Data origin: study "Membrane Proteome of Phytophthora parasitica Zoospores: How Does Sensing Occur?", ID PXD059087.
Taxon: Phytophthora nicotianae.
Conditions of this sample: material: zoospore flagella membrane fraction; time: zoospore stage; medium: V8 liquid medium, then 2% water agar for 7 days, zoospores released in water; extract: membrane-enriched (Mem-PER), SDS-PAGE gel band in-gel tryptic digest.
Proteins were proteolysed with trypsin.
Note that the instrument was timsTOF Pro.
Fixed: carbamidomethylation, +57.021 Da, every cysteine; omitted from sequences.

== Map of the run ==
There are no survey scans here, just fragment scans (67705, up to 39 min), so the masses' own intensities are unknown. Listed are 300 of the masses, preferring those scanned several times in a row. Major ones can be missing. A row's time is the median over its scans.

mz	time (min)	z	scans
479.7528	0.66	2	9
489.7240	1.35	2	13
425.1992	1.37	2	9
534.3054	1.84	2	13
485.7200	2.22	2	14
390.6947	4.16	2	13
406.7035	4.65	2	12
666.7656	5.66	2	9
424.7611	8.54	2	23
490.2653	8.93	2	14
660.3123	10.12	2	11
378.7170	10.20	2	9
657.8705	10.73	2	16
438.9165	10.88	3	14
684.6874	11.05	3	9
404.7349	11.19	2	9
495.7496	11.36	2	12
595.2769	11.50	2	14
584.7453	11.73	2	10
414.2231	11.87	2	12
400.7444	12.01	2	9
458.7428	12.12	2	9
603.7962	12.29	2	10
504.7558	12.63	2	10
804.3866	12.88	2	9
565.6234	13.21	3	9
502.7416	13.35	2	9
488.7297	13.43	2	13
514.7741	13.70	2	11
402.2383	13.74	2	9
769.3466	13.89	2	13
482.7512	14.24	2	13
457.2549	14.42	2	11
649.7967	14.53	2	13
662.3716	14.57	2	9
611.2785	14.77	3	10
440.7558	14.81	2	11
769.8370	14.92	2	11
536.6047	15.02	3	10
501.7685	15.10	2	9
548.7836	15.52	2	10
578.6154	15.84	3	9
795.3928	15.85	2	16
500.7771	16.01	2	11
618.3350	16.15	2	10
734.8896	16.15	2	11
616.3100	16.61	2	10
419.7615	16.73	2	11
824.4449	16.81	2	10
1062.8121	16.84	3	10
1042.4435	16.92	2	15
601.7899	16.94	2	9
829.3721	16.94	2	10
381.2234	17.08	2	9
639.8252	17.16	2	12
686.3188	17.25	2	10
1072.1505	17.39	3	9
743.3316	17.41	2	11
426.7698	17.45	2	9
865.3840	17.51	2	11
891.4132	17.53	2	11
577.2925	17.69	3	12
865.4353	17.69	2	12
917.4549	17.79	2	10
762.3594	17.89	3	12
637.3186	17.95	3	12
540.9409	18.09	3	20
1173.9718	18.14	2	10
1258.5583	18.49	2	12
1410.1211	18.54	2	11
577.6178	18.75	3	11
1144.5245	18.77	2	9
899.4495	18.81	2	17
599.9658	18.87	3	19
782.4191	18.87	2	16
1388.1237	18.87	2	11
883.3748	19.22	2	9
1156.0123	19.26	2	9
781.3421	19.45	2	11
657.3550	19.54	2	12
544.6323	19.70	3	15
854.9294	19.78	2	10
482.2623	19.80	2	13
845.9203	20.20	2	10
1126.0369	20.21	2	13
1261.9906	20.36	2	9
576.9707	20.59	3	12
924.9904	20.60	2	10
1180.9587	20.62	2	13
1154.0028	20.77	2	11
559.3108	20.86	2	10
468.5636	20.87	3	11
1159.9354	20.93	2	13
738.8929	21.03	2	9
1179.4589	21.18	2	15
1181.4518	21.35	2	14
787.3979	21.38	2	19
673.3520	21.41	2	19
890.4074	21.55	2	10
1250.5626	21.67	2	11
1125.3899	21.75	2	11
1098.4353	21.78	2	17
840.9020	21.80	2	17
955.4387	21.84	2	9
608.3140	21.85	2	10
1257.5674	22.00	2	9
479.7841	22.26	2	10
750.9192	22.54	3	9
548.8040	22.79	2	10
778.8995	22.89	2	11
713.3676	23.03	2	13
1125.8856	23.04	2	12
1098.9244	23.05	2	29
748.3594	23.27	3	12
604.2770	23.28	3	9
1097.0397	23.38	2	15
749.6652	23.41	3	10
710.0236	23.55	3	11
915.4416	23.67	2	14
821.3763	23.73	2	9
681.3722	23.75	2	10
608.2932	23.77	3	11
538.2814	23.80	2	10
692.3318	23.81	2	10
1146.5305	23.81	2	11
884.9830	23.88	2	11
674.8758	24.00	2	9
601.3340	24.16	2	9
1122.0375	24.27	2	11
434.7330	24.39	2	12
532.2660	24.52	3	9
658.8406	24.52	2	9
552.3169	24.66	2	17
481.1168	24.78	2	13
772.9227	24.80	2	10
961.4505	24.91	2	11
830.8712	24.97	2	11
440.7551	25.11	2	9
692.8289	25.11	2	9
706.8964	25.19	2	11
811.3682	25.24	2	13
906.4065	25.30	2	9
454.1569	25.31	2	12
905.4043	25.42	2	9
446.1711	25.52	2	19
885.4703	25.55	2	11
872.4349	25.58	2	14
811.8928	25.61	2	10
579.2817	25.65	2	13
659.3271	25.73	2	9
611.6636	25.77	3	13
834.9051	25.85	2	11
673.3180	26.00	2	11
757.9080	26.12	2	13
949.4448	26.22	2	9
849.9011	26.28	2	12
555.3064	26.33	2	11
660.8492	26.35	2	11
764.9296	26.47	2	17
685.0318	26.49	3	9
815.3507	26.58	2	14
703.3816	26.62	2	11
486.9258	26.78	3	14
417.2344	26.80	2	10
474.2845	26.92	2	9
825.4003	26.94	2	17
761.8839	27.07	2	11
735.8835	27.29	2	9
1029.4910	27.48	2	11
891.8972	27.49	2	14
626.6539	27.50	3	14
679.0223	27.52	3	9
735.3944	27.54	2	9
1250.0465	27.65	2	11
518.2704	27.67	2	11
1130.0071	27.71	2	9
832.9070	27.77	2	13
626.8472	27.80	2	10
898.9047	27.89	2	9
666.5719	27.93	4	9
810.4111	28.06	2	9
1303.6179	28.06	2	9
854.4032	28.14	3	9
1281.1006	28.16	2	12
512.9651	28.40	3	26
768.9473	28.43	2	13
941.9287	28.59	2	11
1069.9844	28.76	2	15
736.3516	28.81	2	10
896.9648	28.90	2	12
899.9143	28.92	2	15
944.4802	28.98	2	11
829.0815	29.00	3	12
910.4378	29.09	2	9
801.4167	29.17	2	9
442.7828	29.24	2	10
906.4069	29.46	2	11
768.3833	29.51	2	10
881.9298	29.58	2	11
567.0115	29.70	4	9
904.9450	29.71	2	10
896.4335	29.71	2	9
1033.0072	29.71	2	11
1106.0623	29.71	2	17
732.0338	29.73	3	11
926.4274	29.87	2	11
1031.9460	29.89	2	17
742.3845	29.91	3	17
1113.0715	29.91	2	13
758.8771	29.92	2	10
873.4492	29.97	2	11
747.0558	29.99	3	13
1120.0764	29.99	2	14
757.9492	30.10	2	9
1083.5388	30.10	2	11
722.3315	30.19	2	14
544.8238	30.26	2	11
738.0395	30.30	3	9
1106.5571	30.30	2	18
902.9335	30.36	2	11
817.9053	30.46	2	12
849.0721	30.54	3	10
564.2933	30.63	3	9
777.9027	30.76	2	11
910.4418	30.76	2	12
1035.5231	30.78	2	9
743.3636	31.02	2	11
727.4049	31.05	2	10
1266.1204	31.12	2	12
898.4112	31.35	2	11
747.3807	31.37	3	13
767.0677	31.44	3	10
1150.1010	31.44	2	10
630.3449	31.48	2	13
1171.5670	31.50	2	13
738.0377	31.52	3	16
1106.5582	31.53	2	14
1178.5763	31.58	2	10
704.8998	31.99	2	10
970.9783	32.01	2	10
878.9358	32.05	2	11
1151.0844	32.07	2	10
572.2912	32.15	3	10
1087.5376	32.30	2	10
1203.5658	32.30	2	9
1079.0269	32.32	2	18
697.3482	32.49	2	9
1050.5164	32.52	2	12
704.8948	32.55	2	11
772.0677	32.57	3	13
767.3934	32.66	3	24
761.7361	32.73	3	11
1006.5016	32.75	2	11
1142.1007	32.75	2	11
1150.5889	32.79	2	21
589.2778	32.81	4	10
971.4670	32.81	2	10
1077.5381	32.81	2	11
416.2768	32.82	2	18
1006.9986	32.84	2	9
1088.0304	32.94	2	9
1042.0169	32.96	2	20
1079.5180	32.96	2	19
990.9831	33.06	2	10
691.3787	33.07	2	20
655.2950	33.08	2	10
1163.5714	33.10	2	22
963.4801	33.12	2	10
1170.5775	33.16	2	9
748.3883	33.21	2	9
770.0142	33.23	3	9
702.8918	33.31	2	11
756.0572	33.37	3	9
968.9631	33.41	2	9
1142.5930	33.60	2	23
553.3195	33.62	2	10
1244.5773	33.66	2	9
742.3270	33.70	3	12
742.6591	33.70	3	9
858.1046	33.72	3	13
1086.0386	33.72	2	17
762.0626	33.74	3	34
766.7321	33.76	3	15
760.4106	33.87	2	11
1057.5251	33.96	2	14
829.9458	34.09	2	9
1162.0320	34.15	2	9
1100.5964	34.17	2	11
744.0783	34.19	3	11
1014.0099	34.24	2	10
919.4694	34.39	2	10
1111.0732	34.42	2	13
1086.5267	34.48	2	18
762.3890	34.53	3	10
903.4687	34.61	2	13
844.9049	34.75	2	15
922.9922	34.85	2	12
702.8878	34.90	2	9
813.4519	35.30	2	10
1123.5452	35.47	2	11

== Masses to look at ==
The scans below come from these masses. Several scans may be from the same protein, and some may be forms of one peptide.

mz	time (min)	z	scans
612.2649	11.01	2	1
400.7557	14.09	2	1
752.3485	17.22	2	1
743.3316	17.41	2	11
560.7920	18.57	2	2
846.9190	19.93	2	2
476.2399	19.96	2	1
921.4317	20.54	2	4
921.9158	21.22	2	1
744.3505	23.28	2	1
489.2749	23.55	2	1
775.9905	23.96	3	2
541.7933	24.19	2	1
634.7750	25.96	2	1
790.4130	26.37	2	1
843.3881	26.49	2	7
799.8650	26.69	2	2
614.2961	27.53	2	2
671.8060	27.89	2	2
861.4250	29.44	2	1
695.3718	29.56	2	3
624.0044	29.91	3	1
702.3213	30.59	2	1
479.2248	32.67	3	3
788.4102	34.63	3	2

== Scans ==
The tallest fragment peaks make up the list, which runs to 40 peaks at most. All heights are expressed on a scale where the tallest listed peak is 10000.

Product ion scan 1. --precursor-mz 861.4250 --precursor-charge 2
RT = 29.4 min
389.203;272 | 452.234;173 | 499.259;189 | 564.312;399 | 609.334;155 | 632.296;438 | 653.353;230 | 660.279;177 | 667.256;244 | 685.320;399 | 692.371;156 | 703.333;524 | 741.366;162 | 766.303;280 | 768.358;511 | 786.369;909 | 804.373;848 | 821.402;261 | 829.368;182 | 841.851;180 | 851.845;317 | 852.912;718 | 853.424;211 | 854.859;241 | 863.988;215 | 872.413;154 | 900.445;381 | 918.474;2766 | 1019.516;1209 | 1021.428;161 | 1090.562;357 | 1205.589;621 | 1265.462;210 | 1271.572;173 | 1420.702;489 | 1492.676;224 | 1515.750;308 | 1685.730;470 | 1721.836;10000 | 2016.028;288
Assignments: 564.312 y4 | 692.371 y5 | 821.402 y6 | 918.474 y7 | 1019.516 y8 | 1090.562 y9 | 1205.589 y10 | 389.203 b4 | 632.296 b6 | 703.333 b7 | 804.373 b8 | 900.445 y7-H2O | 1515.750 y13-H2O | 499.259 b5-H2O | 685.320 b7-H2O | 786.369 b8-H2O | 852.912 parent-NH3++ | 1721.836 parent
Peptide candidates:
1. TSLSQDATPEQLFER	confident
Protein: IFT81 calponin homology domain-containing protein (L914_19374, W2MAN9)

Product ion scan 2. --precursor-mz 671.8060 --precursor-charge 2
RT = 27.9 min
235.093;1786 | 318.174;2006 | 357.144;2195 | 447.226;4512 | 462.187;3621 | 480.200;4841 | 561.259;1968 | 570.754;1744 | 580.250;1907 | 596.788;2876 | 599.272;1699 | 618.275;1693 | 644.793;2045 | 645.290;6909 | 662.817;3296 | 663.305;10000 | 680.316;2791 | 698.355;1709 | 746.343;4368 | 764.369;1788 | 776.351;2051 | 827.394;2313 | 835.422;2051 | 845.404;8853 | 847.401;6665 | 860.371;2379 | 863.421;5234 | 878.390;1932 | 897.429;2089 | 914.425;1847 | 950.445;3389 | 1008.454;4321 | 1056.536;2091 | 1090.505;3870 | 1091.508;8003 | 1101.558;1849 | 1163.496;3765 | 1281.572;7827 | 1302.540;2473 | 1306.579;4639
Assignments: 235.093 y2 | 480.200 y5 | 680.316 y7 | 447.226 b4 | 663.305 b6 | 863.421 b8 | 950.445 b9 | 462.187 y5-H2O | 561.259 y6-H2O | 878.390 y9-H2O | 645.290 b6-H2O | 746.343 b7-H2O | 845.404 b8-H2O | 1090.505 b11-H2O | 835.422 a8
Peptide candidates:
1. FGLESETVSGTTD	fairly confident
Protein: Uncharacterized protein (AM587_10017768, A0A0W8BZQ0)

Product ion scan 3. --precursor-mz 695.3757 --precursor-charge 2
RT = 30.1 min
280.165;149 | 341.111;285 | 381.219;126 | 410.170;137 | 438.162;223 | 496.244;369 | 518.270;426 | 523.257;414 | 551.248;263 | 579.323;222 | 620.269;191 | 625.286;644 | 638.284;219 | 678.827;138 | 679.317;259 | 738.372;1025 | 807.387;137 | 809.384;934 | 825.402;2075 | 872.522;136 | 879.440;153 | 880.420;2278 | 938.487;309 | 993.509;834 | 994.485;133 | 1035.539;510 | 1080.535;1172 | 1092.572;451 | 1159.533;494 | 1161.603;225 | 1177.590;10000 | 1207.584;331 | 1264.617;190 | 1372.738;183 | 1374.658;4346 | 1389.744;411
Assignments: 579.323 y4 | 809.384 y6 | 880.420 y7 | 993.509 y8 | 1080.535 y9 | 1177.590 y10 | 1389.744 parent
Peptide candidates:
1. LVPSIADDLYQR	confident
Protein: F-actin-capping protein subunit beta (AM587_10007276, A0A0W8BZL2)

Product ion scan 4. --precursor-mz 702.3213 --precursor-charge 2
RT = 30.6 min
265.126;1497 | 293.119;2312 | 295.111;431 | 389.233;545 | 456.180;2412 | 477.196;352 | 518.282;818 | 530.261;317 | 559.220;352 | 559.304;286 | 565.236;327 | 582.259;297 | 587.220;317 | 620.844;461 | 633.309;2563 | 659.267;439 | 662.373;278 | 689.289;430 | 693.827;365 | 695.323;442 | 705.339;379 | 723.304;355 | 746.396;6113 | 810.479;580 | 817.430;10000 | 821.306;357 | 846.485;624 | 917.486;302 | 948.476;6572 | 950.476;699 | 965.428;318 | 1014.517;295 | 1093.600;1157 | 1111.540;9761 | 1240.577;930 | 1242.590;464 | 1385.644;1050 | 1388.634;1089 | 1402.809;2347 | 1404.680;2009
Assignments: 389.233 y3 | 518.282 y4 | 633.309 y5 | 746.396 y6 | 817.430 y7 | 948.476 y8 | 1111.540 y9 | 1240.577 y10 | 293.119 b2 | 456.180 b3 | 587.220 b4 | 559.220 a4 | 295.111 YM internal
Peptide candidates:
1. YEYMALDELEK	confident
Protein: Histidine protein methyltransferase 1 (AM587_10003855, A0A0W8CN27)

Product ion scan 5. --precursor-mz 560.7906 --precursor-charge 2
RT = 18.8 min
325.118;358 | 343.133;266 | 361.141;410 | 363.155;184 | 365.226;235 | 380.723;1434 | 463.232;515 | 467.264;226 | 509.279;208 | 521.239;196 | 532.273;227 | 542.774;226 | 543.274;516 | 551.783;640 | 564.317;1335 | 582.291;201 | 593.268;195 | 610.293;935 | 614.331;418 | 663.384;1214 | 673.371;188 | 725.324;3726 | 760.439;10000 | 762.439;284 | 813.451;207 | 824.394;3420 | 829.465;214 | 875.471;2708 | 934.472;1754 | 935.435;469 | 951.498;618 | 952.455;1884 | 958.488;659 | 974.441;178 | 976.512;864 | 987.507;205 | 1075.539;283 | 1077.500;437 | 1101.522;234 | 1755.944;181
Assignments: 564.317 y5 | 663.384 y6 | 760.439 y7 | 380.723 y7++ | 875.471 y8 | 976.512 y9 | 532.273 y10++ | 361.141 b4 | 610.293 b7-H2O | 551.783 parent-H2O++ | 467.264 PVAQA internal | 614.331 PVAQAF internal
Peptide candidates:
1. GSTDPVAQAFK	confident
Protein: Histidine protein methyltransferase 1 (AM587_10003855, A0A0W8CN27)

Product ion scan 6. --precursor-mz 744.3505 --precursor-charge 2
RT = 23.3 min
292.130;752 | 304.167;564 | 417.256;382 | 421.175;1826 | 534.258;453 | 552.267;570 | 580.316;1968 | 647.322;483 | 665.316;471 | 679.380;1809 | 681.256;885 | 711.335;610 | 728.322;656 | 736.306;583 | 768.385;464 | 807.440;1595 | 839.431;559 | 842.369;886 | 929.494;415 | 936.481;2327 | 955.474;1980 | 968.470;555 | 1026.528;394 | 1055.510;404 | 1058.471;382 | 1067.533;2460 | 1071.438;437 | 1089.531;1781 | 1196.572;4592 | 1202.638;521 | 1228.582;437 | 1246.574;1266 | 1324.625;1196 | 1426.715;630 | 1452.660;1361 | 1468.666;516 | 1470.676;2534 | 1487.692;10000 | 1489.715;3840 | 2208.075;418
Assignments: 304.167 y2 | 580.316 y4 | 679.380 y5 | 807.440 y6 | 936.481 y7 | 1067.533 y8 | 534.258 y8++ | 1196.572 y9 | 1324.625 y10 | 292.130 b2 | 421.175 b3 | 681.256 b5 | 1071.438 b8 | 1487.692 parent
Peptide candidates:
1. YQEMEQVYLER	confident
Protein: IFT81 calponin homology domain-containing protein (L914_19374, W2MAN9)

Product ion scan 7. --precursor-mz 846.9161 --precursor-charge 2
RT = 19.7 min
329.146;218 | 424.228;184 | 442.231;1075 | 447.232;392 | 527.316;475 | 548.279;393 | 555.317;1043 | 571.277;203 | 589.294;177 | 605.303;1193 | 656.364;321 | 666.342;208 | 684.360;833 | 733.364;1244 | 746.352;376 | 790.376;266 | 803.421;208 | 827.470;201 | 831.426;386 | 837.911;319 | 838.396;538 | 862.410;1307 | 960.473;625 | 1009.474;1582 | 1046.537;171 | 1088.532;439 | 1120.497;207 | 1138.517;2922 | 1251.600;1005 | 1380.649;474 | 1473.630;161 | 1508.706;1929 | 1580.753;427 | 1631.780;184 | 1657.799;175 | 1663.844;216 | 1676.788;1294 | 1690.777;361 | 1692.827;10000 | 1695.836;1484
Assignments: 447.232 y4 | 548.279 y5 | 605.303 y6 | 733.364 y7 | 862.410 y8 | 1009.474 y9 | 1138.517 y10 | 1251.600 y11 | 1380.649 y12 | 1508.706 y13 | 790.376 y14++ | 442.231 b4 | 555.317 b5 | 684.360 b6 | 831.426 b7 | 960.473 b8 | 1088.532 b9 | 656.364 a6 | 837.911 parent-H2O++ | 838.396 parent-NH3++ | 1692.827 parent | 329.146 AQE internal
Peptide candidates:
1. IAQEIEFEQGTSNAR	confident
Protein: IFT81 calponin homology domain-containing protein (L914_19374, W2MAN9)

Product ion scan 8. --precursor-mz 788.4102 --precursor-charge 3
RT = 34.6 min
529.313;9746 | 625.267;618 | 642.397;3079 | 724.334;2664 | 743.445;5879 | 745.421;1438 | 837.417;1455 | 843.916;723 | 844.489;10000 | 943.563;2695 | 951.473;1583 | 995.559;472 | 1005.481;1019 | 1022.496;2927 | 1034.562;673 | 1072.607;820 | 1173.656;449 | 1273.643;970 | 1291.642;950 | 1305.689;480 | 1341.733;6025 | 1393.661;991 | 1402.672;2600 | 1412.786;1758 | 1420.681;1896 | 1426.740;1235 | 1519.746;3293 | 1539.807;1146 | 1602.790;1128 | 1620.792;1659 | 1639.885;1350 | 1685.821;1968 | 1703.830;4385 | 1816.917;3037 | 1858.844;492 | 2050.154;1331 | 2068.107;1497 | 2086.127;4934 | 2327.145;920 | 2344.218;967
Assignments: no ion series assigned
Peptide candidates: no confident match

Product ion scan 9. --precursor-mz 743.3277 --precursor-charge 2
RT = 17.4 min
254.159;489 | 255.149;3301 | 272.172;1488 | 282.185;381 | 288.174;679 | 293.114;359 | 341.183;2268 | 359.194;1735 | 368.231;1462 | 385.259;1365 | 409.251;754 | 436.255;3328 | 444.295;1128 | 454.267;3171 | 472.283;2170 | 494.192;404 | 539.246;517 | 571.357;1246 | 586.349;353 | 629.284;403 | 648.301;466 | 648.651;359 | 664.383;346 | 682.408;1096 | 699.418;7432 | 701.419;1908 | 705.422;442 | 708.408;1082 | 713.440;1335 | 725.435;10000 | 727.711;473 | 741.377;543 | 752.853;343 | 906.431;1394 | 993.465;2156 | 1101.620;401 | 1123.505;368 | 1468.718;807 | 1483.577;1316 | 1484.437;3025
Assignments: 906.431 y8 | 993.465 y9
Peptide candidates:
1. AEYESPDTTDVMK	tentative
Protein: GOLD domain-containing protein (L914_08394, W2GVH3), if the peptide is right

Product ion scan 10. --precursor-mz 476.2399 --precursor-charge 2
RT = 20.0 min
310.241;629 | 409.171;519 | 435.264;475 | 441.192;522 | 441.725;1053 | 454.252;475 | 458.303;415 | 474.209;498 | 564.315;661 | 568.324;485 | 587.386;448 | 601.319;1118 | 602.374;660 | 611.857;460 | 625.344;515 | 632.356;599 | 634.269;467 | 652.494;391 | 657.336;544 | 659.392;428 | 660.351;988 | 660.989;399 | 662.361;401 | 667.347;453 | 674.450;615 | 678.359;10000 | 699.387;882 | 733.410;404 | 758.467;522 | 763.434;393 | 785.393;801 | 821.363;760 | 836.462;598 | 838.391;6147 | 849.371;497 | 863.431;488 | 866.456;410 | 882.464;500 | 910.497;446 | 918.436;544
Assignments: 435.264 y3 | 564.315 y4 | 678.359 y5 | 838.391 y6 | 660.351 y5-H2O | 821.363 y6-NH3
Peptide candidates:
1. LCNELFR	confident
Protein: Histidine protein methyltransferase 1 (AM587_10003855, A0A0W8CN27)

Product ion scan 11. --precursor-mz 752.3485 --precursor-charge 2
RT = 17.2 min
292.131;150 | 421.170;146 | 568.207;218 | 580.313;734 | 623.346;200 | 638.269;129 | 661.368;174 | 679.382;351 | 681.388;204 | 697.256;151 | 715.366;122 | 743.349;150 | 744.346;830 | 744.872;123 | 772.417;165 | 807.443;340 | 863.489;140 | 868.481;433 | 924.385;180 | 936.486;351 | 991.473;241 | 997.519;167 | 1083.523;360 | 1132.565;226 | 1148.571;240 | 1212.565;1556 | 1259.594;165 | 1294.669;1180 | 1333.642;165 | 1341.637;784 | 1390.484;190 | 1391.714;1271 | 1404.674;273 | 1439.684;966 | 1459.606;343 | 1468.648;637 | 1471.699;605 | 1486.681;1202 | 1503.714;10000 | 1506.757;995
Against scan 6, this peptide measures about 16.00 Da heavier. Shared peaks include scan 6's b2, b3, y4, y5, y6 and y7. Shifted by that mass: that scan's b5 to 697.256, y8 to 1083.523, y9 to 1212.565.
Assignments: 580.313 y4 | 679.382 y5 | 807.443 y6 | 936.486 y7 | 1083.523 y8 | 1212.565 y9 | 292.131 b2 | 421.170 b3 | 568.207 b4 | 697.256 b5 | 924.385 b7 | 661.368 y5-H2O | 1148.571 y9-CH4SO | 743.349 parent-H2O++
Peptide candidates:
1. YQEM(+15.99)EQVYLER	confident
Protein: IFT81 calponin homology domain-containing protein (L914_19374, W2MAN9)

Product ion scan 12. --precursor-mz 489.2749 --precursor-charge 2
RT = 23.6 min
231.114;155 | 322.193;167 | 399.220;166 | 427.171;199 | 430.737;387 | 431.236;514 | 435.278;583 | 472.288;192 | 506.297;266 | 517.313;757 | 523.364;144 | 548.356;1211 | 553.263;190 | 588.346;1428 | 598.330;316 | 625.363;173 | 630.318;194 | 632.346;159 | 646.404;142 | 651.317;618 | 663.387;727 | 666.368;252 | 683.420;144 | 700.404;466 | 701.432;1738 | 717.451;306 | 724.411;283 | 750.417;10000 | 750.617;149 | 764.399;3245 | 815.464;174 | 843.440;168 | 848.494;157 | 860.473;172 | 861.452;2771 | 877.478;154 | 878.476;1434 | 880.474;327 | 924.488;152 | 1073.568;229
Assignments: 322.193 y2 | 435.278 y3 | 548.356 y4 | 663.387 y5 | 750.417 y6 | 878.476 y7 | 860.473 y7-H2O | 861.452 y7-NH3 | 430.737 y7-H2O++ | 431.236 y7-NH3++
Peptide candidates:
1. VQSDILFR	confident
Protein: Histidine protein methyltransferase 1 (AM587_10003855, A0A0W8CN27)

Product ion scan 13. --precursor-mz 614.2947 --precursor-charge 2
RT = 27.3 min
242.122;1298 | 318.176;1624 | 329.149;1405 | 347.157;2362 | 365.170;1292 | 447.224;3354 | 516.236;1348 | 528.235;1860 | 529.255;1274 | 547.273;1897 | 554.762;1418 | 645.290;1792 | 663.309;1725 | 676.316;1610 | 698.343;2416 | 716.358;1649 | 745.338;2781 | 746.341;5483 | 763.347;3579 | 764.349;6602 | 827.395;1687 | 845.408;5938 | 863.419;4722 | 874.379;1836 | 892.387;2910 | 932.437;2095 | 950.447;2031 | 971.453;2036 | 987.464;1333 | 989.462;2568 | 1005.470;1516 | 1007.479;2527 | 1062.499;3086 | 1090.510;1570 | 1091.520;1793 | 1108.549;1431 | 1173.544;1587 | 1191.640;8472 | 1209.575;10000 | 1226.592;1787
Against scan 2, this peptide measures about 115.02 Da lighter. Recurring here: that scan's b4, b6, b8 and b9. Shifted by that mass: that scan's y5 to 365.170 (y4 here).
Assignments: 365.170 y4 | 318.176 b3 | 447.224 b4 | 663.309 b6 | 764.349 b7 | 863.419 b8 | 950.447 b9 | 1007.479 b10 | 347.157 y4-H2O | 547.273 y6-H2O | 676.316 y7-H2O | 763.347 y8-H2O | 892.387 y9-H2O | 1005.470 y10-H2O | 1062.499 y11-H2O | 516.236 b5-H2O | 645.290 b6-H2O | 746.341 b7-H2O | 845.408 b8-H2O | 932.437 b9-H2O | 989.462 b10-H2O | 1090.510 b11-H2O | 1091.520 b11-H2O isotope
Peptide candidates:
1. FGLESETVSGTT	confident
Protein: Uncharacterized protein (AM587_10017768, A0A0W8BZQ0)

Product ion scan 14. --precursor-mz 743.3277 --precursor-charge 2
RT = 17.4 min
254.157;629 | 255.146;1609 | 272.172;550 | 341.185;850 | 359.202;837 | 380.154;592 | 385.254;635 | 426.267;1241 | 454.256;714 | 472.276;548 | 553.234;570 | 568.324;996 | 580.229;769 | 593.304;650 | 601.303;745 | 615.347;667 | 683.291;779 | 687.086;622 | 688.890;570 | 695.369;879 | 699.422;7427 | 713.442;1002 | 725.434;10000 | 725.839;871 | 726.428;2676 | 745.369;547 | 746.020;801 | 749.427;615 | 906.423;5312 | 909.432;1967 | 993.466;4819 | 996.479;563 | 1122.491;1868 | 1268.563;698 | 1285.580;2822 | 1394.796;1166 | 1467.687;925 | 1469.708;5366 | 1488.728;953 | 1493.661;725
Assignments: 593.304 y5 | 906.423 y8 | 993.466 y9 | 1122.491 y10 | 1285.580 y11 | 580.229 b5 | 553.234 y10-NH3++ | 1268.563 y11-NH3
Peptide candidates:
1. AEYESPDTTDVMK	fairly confident
Protein: GOLD domain-containing protein (L914_08394, W2GVH3)

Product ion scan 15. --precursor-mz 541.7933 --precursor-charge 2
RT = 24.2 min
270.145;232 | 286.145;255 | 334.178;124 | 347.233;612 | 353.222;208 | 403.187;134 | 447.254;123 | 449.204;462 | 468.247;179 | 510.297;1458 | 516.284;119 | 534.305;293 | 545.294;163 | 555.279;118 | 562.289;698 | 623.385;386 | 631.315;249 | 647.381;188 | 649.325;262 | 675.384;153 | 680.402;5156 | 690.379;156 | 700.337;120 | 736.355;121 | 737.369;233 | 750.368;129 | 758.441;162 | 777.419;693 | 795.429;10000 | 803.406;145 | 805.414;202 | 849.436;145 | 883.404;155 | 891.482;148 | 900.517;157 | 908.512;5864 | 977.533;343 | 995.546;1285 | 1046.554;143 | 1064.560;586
Assignments: 347.233 y3 | 510.297 y4 | 623.385 y5 | 680.402 y6 | 795.429 y7 | 908.512 y8 | 995.546 y9 | 403.187 b4 | 736.355 b7 | 849.436 b8 | 777.419 y7-H2O | 891.482 y8-NH3 | 977.533 y9-H2O | 270.145 b3-H2O | 555.279 b6-H2O | 334.178 GLY internal | 449.204 DGLY internal
Peptide candidates:
1. SSLDGLYISK	confident
Protein: F-actin-capping protein subunit beta (AM587_10007276, A0A0W8BZL2)

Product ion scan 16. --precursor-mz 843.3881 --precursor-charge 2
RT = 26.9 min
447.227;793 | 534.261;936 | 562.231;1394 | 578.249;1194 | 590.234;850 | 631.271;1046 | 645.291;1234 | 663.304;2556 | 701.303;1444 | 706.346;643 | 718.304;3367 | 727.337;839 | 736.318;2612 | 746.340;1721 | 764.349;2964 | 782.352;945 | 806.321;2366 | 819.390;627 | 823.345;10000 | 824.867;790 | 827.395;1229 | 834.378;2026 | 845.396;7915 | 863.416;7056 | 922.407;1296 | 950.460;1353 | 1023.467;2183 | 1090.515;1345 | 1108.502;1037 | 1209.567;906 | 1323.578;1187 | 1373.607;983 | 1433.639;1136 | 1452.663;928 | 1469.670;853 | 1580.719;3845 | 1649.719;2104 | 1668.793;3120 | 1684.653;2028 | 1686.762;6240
Compared with scan 2, this peptide measures about 343.16 Da heavier. Recurring here: that scan's b4, b6, b8 and b9. Moved by the same mass: scan 2's y2 to 578.249 (y5 here), y5 to 823.345 (y8 here), y7 to 1023.467 (y10 here).
Assignments: 578.249 y5 | 736.318 y7 | 823.345 y8 | 922.407 y9 | 1023.467 y10 | 447.227 b4 | 534.261 b5 | 663.304 b6 | 764.349 b7 | 863.416 b8 | 950.460 b9 | 1108.502 b11 | 1209.567 b12 | 1452.663 b14 | 1580.719 b15 | 718.304 y7-H2O | 806.321 y8-NH3 | 645.291 b6-H2O | 746.340 b7-H2O | 845.396 b8-H2O | 1090.515 b11-H2O | 834.378 parent-H2O++
Peptide candidates:
1. FGLESETVSGTTDQQS	confident
Protein: Uncharacterized protein (AM587_10017768, A0A0W8BZQ0)

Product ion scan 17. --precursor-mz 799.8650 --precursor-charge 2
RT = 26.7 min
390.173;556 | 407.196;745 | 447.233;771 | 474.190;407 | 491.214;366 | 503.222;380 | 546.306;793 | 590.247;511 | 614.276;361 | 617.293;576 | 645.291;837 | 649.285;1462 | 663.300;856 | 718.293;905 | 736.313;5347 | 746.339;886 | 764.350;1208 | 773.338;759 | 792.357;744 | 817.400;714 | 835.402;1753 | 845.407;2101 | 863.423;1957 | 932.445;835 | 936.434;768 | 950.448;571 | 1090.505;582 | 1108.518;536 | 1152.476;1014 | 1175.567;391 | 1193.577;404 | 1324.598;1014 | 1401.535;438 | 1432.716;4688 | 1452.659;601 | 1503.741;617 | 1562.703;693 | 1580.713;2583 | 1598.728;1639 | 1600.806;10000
Relative to scan 16, the neutral mass is about 87.05 Da lighter. Recurring here: that scan's b4, b6, b7, b8, b9, b11 and b14. Shifted by that mass: scan 16's y5 to 491.214 (y4 here), y7 to 649.285 (y6 here), y8 to 736.313 (y7 here), y10 to 936.434 (y9 here).
Assignments: 491.214 y4 | 649.285 y6 | 736.313 y7 | 936.434 y9 | 447.233 b4 | 663.300 b6 | 764.350 b7 | 863.423 b8 | 950.448 b9 | 1108.518 b11 | 1324.598 b13 | 1452.659 b14 | 474.190 y4-NH3 | 718.293 y7-H2O | 645.291 b6-H2O | 746.339 b7-H2O | 845.407 b8-H2O | 932.445 b9-H2O | 1090.505 b11-H2O | 1598.728 parent
Peptide candidates:
1. FGLESETVSGTTDQQ	confident
Protein: Uncharacterized protein (AM587_10017768, A0A0W8BZQ0)

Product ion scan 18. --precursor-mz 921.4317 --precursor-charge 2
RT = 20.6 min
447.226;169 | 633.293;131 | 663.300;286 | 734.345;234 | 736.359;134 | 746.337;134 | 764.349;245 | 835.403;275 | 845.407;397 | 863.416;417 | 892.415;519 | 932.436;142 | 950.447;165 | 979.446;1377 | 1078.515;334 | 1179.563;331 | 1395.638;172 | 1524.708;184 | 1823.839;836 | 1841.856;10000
Against scan 16, the neutral mass is about 156.09 Da heavier. The peaks in common include that scan's b4, b6, b7, b8 and b9. Shifted by that mass: scan 16's y5 to 734.345 (y6 here), y7 to 892.415 (y8 here), y8 to 979.446 (y9 here), y9 to 1078.515 (y10 here), y10 to 1179.563 (y11 here).
Assignments: 633.293 y5 | 734.345 y6 | 892.415 y8 | 979.446 y9 | 1078.515 y10 | 1179.563 y11 | 1395.638 y13 | 447.226 b4 | 663.300 b6 | 764.349 b7 | 863.416 b8 | 950.447 b9 | 746.337 b7-H2O | 845.407 b8-H2O | 932.436 b9-H2O | 1841.856 parent
Peptide candidates:
1. FGLESETVSGTTDQQSR	confident
Protein: Uncharacterized protein (AM587_10017768, A0A0W8BZQ0)

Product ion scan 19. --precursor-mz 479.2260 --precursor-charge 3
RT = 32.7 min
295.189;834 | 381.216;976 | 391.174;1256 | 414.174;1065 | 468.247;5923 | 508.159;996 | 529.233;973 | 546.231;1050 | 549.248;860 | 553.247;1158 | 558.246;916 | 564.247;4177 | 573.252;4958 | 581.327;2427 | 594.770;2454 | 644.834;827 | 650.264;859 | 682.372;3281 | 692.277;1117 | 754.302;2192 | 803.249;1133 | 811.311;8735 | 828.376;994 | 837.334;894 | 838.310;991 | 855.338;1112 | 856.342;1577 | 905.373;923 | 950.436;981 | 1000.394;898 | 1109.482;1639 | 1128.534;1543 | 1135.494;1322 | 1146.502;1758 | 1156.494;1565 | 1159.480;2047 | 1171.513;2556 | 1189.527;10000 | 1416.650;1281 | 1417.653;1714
Assignments: no ion series assigned
Peptide candidates: unidentified

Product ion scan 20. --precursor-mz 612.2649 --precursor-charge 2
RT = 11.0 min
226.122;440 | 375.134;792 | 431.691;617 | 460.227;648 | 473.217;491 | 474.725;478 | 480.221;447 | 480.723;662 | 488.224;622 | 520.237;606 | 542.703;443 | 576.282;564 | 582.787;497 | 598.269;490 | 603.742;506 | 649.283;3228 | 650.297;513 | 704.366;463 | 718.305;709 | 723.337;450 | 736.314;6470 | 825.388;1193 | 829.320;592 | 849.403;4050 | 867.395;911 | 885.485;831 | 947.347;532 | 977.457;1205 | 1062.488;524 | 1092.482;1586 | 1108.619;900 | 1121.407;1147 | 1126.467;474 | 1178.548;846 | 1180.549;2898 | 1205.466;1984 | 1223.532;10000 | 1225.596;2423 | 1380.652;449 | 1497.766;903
Assignments: 520.237 y4 | 649.283 y5 | 736.314 y6 | 849.403 y7 | 977.457 y8 | 1092.482 y9 | 375.134 b3 | 488.224 b4 | 718.305 y6-H2O | 480.221 y8-H2O++ | 480.723 y8-NH3++ | 460.227 a4 | 1223.532 parent
Peptide candidates:
1. MDQLSEETDR	confident
Protein: Histidine protein methyltransferase 1 (AM587_10003855, A0A0W8CN27)

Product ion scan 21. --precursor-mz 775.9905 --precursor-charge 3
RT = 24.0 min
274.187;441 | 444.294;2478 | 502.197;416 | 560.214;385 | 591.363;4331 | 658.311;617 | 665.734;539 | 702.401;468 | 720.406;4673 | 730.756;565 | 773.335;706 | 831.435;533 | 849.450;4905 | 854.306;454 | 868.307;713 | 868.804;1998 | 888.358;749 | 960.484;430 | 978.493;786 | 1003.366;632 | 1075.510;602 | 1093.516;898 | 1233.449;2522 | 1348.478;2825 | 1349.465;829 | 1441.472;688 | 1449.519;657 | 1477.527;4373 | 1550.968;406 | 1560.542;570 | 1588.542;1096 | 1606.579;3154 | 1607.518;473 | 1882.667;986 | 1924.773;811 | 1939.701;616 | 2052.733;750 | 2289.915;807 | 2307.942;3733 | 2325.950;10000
Assignments: 274.187 y2 | 444.294 y4 | 591.363 y5 | 720.406 y6 | 849.450 y7 | 978.493 y8 | 1093.516 y9 | 658.311 b6 | 773.335 b7 | 888.358 b8 | 1003.366 b9 | 502.197 b9++ | 1233.449 b11 | 1348.478 b12 | 1477.527 b13 | 1606.579 b14 | 868.307 b15++ | 1882.667 b16 | 1939.701 b17 | 2052.733 b18 | 702.401 y6-H2O | 831.435 y7-H2O | 960.484 y8-H2O | 1075.510 y9-H2O | 665.734 b12-H2O++ | 730.756 b13-NH3++ | 1588.542 b14-H2O | 1449.519 a13 | 2325.950 parent
Peptide candidates:
1. VKGDEEDDDDDDEEEFGLVR	confident
Protein: Peptidase A1 domain-containing protein (L914_18500, W2MDK7)

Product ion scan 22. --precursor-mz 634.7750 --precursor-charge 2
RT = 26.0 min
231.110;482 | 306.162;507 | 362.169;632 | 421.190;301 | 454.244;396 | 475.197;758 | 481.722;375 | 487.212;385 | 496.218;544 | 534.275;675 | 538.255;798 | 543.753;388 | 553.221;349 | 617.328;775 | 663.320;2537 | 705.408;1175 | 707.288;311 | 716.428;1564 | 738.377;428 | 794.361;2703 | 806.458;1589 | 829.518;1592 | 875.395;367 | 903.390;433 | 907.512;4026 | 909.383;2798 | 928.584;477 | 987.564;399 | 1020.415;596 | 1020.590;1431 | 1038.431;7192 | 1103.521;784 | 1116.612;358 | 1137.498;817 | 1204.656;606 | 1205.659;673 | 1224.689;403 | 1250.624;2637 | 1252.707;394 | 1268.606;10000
Assignments: 306.162 y2 | 421.190 y3 | 534.275 y4 | 663.320 y5 | 794.361 y6 | 909.383 y7 | 1038.431 y8 | 1137.498 y9 | 1020.415 y8-H2O
Peptide candidates:
1. MVEDMEIDMR	confident
Protein: F-actin-capping protein subunit beta (AM587_10007276, A0A0W8BZL2)
Likely also present: M(+15.99)TITTAQFALR (2+, m/z 634.84): 705.408 y6 | 806.458 y7 | 907.512 y8 | 1020.590 y9

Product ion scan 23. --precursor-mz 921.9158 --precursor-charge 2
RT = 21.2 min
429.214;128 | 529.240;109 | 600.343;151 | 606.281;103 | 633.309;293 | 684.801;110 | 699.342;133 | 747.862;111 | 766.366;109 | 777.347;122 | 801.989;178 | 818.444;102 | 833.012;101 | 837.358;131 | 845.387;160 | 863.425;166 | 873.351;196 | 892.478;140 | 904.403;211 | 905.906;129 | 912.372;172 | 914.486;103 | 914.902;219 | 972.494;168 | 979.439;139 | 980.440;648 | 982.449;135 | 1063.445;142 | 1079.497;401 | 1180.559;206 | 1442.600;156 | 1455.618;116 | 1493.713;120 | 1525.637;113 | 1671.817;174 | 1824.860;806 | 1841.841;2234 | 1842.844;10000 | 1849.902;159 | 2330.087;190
Assignments: 980.440 y9 | 1180.559 y11 | 863.425 b8 | 429.214 b4-H2O
Peptide candidates:
1. FGLESETVSGTTDQ(+0.98)QSR	doubtful
2. FGLESETVSGTTDQQ(+0.98)SR	doubtful
Localization is not certain.
Protein: Uncharacterized protein (AM587_10017768, A0A0W8BZQ0), if the peptide is right

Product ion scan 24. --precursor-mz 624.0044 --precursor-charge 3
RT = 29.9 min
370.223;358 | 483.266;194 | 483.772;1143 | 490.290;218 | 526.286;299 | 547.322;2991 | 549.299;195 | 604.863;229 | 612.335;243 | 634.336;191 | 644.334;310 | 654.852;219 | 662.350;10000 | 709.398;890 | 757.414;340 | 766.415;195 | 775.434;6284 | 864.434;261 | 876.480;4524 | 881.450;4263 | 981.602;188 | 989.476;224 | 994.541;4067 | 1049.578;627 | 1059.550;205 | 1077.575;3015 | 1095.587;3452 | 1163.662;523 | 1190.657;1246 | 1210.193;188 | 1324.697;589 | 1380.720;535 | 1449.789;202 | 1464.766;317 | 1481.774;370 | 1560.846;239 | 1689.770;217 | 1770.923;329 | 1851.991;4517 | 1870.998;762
Assignments: 490.290 y4 | 547.322 y5 | 662.350 y6 | 775.434 y7 | 876.480 y8 | 1770.923 y16 | 370.223 b3 | 709.398 b6 | 766.415 b7 | 881.450 b8 | 994.541 b9 | 1095.587 b10 | 1380.720 b13 | 1481.774 b14 | 644.334 y6-H2O | 757.414 y7-H2O | 864.434 b8-NH3 | 1077.575 b10-H2O | 1190.657 b11-H2O
Peptide candidates:
1. VNRPELGDLTLDGTLTR	confident
Protein: F-actin-capping protein subunit beta (AM587_10007276, A0A0W8BZL2)

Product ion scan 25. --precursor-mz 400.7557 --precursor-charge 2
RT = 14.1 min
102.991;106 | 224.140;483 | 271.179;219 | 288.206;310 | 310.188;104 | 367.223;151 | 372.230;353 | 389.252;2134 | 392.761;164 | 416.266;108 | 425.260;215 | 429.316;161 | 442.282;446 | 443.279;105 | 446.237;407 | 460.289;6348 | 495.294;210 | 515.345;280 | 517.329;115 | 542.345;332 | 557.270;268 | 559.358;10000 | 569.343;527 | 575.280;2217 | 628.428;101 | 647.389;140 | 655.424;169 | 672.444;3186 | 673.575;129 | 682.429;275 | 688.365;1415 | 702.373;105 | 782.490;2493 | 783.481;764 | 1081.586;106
Assignments: 288.206 y2 | 389.252 y3 | 460.289 y4 | 559.358 y5 | 672.444 y6 | 271.179 y2-NH3 | 442.282 y4-H2O | 224.140 b2-H2O | 495.294 b5-H2O
Peptide candidates:
1. QLVATIR	confident
Protein: Histidine protein methyltransferase 1 (AM587_10003855, A0A0W8CN27)

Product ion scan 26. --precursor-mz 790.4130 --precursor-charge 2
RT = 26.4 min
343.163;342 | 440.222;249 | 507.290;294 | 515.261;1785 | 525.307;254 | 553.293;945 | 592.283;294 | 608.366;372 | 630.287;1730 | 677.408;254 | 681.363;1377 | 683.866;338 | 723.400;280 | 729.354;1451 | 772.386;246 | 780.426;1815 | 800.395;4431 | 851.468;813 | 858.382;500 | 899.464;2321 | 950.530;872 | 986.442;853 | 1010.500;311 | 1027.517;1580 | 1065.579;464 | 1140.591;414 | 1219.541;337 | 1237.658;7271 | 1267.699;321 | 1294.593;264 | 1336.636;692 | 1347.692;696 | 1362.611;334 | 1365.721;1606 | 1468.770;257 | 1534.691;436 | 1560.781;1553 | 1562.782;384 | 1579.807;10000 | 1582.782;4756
Assignments: 515.261 y5 | 630.287 y6 | 729.354 y7 | 800.395 y8 | 899.464 y9 | 1027.517 y10 | 1140.591 y11 | 1237.658 y12 | 1365.721 y13 | 343.163 b3 | 440.222 b4 | 553.293 b5 | 681.363 b6 | 780.426 b7 | 851.468 b8 | 950.530 b9 | 1010.500 y10-NH3 | 1347.692 y13-H2O | 525.307 a5 | 1579.807 parent
Peptide candidates:
1. VDQPLQVAVDPAN(+0.98)GR	fairly confident
Protein: F-actin-capping protein subunit beta (AM587_10007276, A0A0W8BZL2)

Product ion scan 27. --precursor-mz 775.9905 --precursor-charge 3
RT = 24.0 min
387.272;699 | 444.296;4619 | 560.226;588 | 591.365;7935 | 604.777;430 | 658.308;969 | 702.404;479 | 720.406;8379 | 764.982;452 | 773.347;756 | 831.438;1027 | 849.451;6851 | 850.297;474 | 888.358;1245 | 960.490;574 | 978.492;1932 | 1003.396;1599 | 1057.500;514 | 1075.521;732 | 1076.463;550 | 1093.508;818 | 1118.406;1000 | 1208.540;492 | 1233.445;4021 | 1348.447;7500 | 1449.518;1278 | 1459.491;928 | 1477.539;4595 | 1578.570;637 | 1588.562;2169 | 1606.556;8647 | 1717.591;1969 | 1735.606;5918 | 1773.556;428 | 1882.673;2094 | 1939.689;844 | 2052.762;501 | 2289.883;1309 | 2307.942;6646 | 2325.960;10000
Same precursor as scan 21 and at about the same time. Recurring here: that scan's b17, b18, y4, y5, y6, y7, y8 and y9.
Assignments: 387.272 y3 | 444.296 y4 | 591.365 y5 | 720.406 y6 | 849.451 y7 | 978.492 y8 | 1093.508 y9 | 1208.540 y10 | 604.777 y10++ | 658.308 b6 | 888.358 b8 | 1003.396 b9 | 1118.406 b10 | 1233.445 b11 | 1348.447 b12 | 1606.556 b14 | 1735.606 b15 | 1882.673 b16 | 1939.689 b17 | 2052.762 b18 | 702.404 y6-H2O | 831.438 y7-H2O | 960.490 y8-H2O | 1075.521 y9-H2O | 1459.491 b13-H2O | 1588.562 b14-H2O | 1717.591 b15-H2O | 1578.570 a14 | 2325.960 parent
Peptide candidates:
1. VKGDEEDDDDDDEEEFGLVR	confident
Protein: Peptidase A1 domain-containing protein (L914_18500, W2MDK7)

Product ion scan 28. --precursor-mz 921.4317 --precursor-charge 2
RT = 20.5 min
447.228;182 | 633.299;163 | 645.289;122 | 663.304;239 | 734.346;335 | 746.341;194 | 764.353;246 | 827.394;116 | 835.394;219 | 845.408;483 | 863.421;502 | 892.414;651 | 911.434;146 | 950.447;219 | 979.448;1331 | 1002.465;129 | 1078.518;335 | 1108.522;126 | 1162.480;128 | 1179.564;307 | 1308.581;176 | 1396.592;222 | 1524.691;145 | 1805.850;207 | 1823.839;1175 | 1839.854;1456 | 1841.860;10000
Same precursor as scan 18 and at about the same time. Shared peaks include that scan's b8, b9, y5, y6, y8, y9, y10 and y11.
Assignments: 633.299 y5 | 734.346 y6 | 835.394 y7 | 892.414 y8 | 979.448 y9 | 1078.518 y10 | 1179.564 y11 | 1524.691 y14 | 447.228 b4 | 663.304 b6 | 764.353 b7 | 863.421 b8 | 950.447 b9 | 1108.522 b11 | 645.289 b6-H2O | 746.341 b7-H2O | 845.408 b8-H2O | 1841.860 parent
Peptide candidates:
1. FGLESETVSGTTDQQSR	confident
Protein: Uncharacterized protein (AM587_10017768, A0A0W8BZQ0)

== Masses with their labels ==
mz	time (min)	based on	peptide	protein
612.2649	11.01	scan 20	MDQLSEETDR	Histidine protein methyltransferase 1 (A0A0W8CN27)
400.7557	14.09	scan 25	QLVATIR	Histidine protein methyltransferase 1 (A0A0W8CN27)
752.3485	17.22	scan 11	YQEM(+15.99)EQVYLER	IFT81 calponin homology domain-containing protein (W2MAN9)
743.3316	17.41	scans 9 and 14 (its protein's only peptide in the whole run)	AEYESPDTTDVMK	GOLD domain-containing protein (W2GVH3) (rests on one peptide)
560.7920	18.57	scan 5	GSTDPVAQAFK	Histidine protein methyltransferase 1 (A0A0W8CN27)
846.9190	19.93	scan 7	IAQEIEFEQGTSNAR	IFT81 calponin homology domain-containing protein (W2MAN9)
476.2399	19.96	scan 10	LCNELFR	Histidine protein methyltransferase 1 (A0A0W8CN27)
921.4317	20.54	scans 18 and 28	FGLESETVSGTTDQQSR	Uncharacterized protein (A0A0W8BZQ0)
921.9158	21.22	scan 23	FGLESETVSGTTDQ(+0.98)QSR (only a guess)	Uncharacterized protein (A0A0W8BZQ0), if the peptide is right
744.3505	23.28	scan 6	YQEMEQVYLER	IFT81 calponin homology domain-containing protein (W2MAN9)
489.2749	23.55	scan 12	VQSDILFR	Histidine protein methyltransferase 1 (A0A0W8CN27)
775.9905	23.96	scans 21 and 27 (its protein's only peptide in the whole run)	VKGDEEDDDDDDEEEFGLVR	Peptidase A1 domain-containing protein (W2MDK7) (rests on one peptide)
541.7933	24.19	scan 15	SSLDGLYISK	F-actin-capping protein subunit beta (A0A0W8BZL2)
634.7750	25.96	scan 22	MVEDMEIDMR	F-actin-capping protein subunit beta (A0A0W8BZL2)
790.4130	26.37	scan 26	VDQPLQVAVDPAN(+0.98)GR	F-actin-capping protein subunit beta (A0A0W8BZL2)
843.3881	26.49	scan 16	FGLESETVSGTTDQQS	Uncharacterized protein (A0A0W8BZQ0)
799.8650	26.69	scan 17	FGLESETVSGTTDQQ	Uncharacterized protein (A0A0W8BZQ0)
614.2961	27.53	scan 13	FGLESETVSGTT	Uncharacterized protein (A0A0W8BZQ0)
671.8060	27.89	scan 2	FGLESETVSGTTD	Uncharacterized protein (A0A0W8BZQ0)
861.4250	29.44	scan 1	TSLSQDATPEQLFER	IFT81 calponin homology domain-containing protein (W2MAN9)
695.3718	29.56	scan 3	LVPSIADDLYQR	F-actin-capping protein subunit beta (A0A0W8BZL2)
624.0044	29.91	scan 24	VNRPELGDLTLDGTLTR	F-actin-capping protein subunit beta (A0A0W8BZL2)
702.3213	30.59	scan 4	YEYMALDELEK	Histidine protein methyltransferase 1 (A0A0W8CN27)
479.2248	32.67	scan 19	unlabelled	-
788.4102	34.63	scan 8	unlabelled	-

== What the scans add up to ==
- Scans 1, 6, 7 and 11: 3 peptides of IFT81 calponin homology domain-containing protein (L914_19374, W2MAN9). These scans cover residues 250-264, 521-531 and 584-598 of its 702 residues.
- Scans 2, 13, 16, 17, 18 and 28: 5 peptides of Uncharacterized protein (AM587_10017768, A0A0W8BZQ0). These scans cover residues 178-194 of its 245 residues. Scan 23 may belong here too.
- Scans 3, 15, 22, 24 and 26: 5 peptides of F-actin-capping protein subunit beta (AM587_10007276, A0A0W8BZL2). These scans cover residues 36-62, 192-208 and 229-248 of its 664 residues.
- Scans 4, 5, 10, 12, 20 and 25: 6 peptides of Histidine protein methyltransferase 1 (AM587_10003855, A0A0W8CN27). These scans cover residues 385-391, 466-476, 489-499, 582-588, 591-600 and 753-760 of its 1239 residues.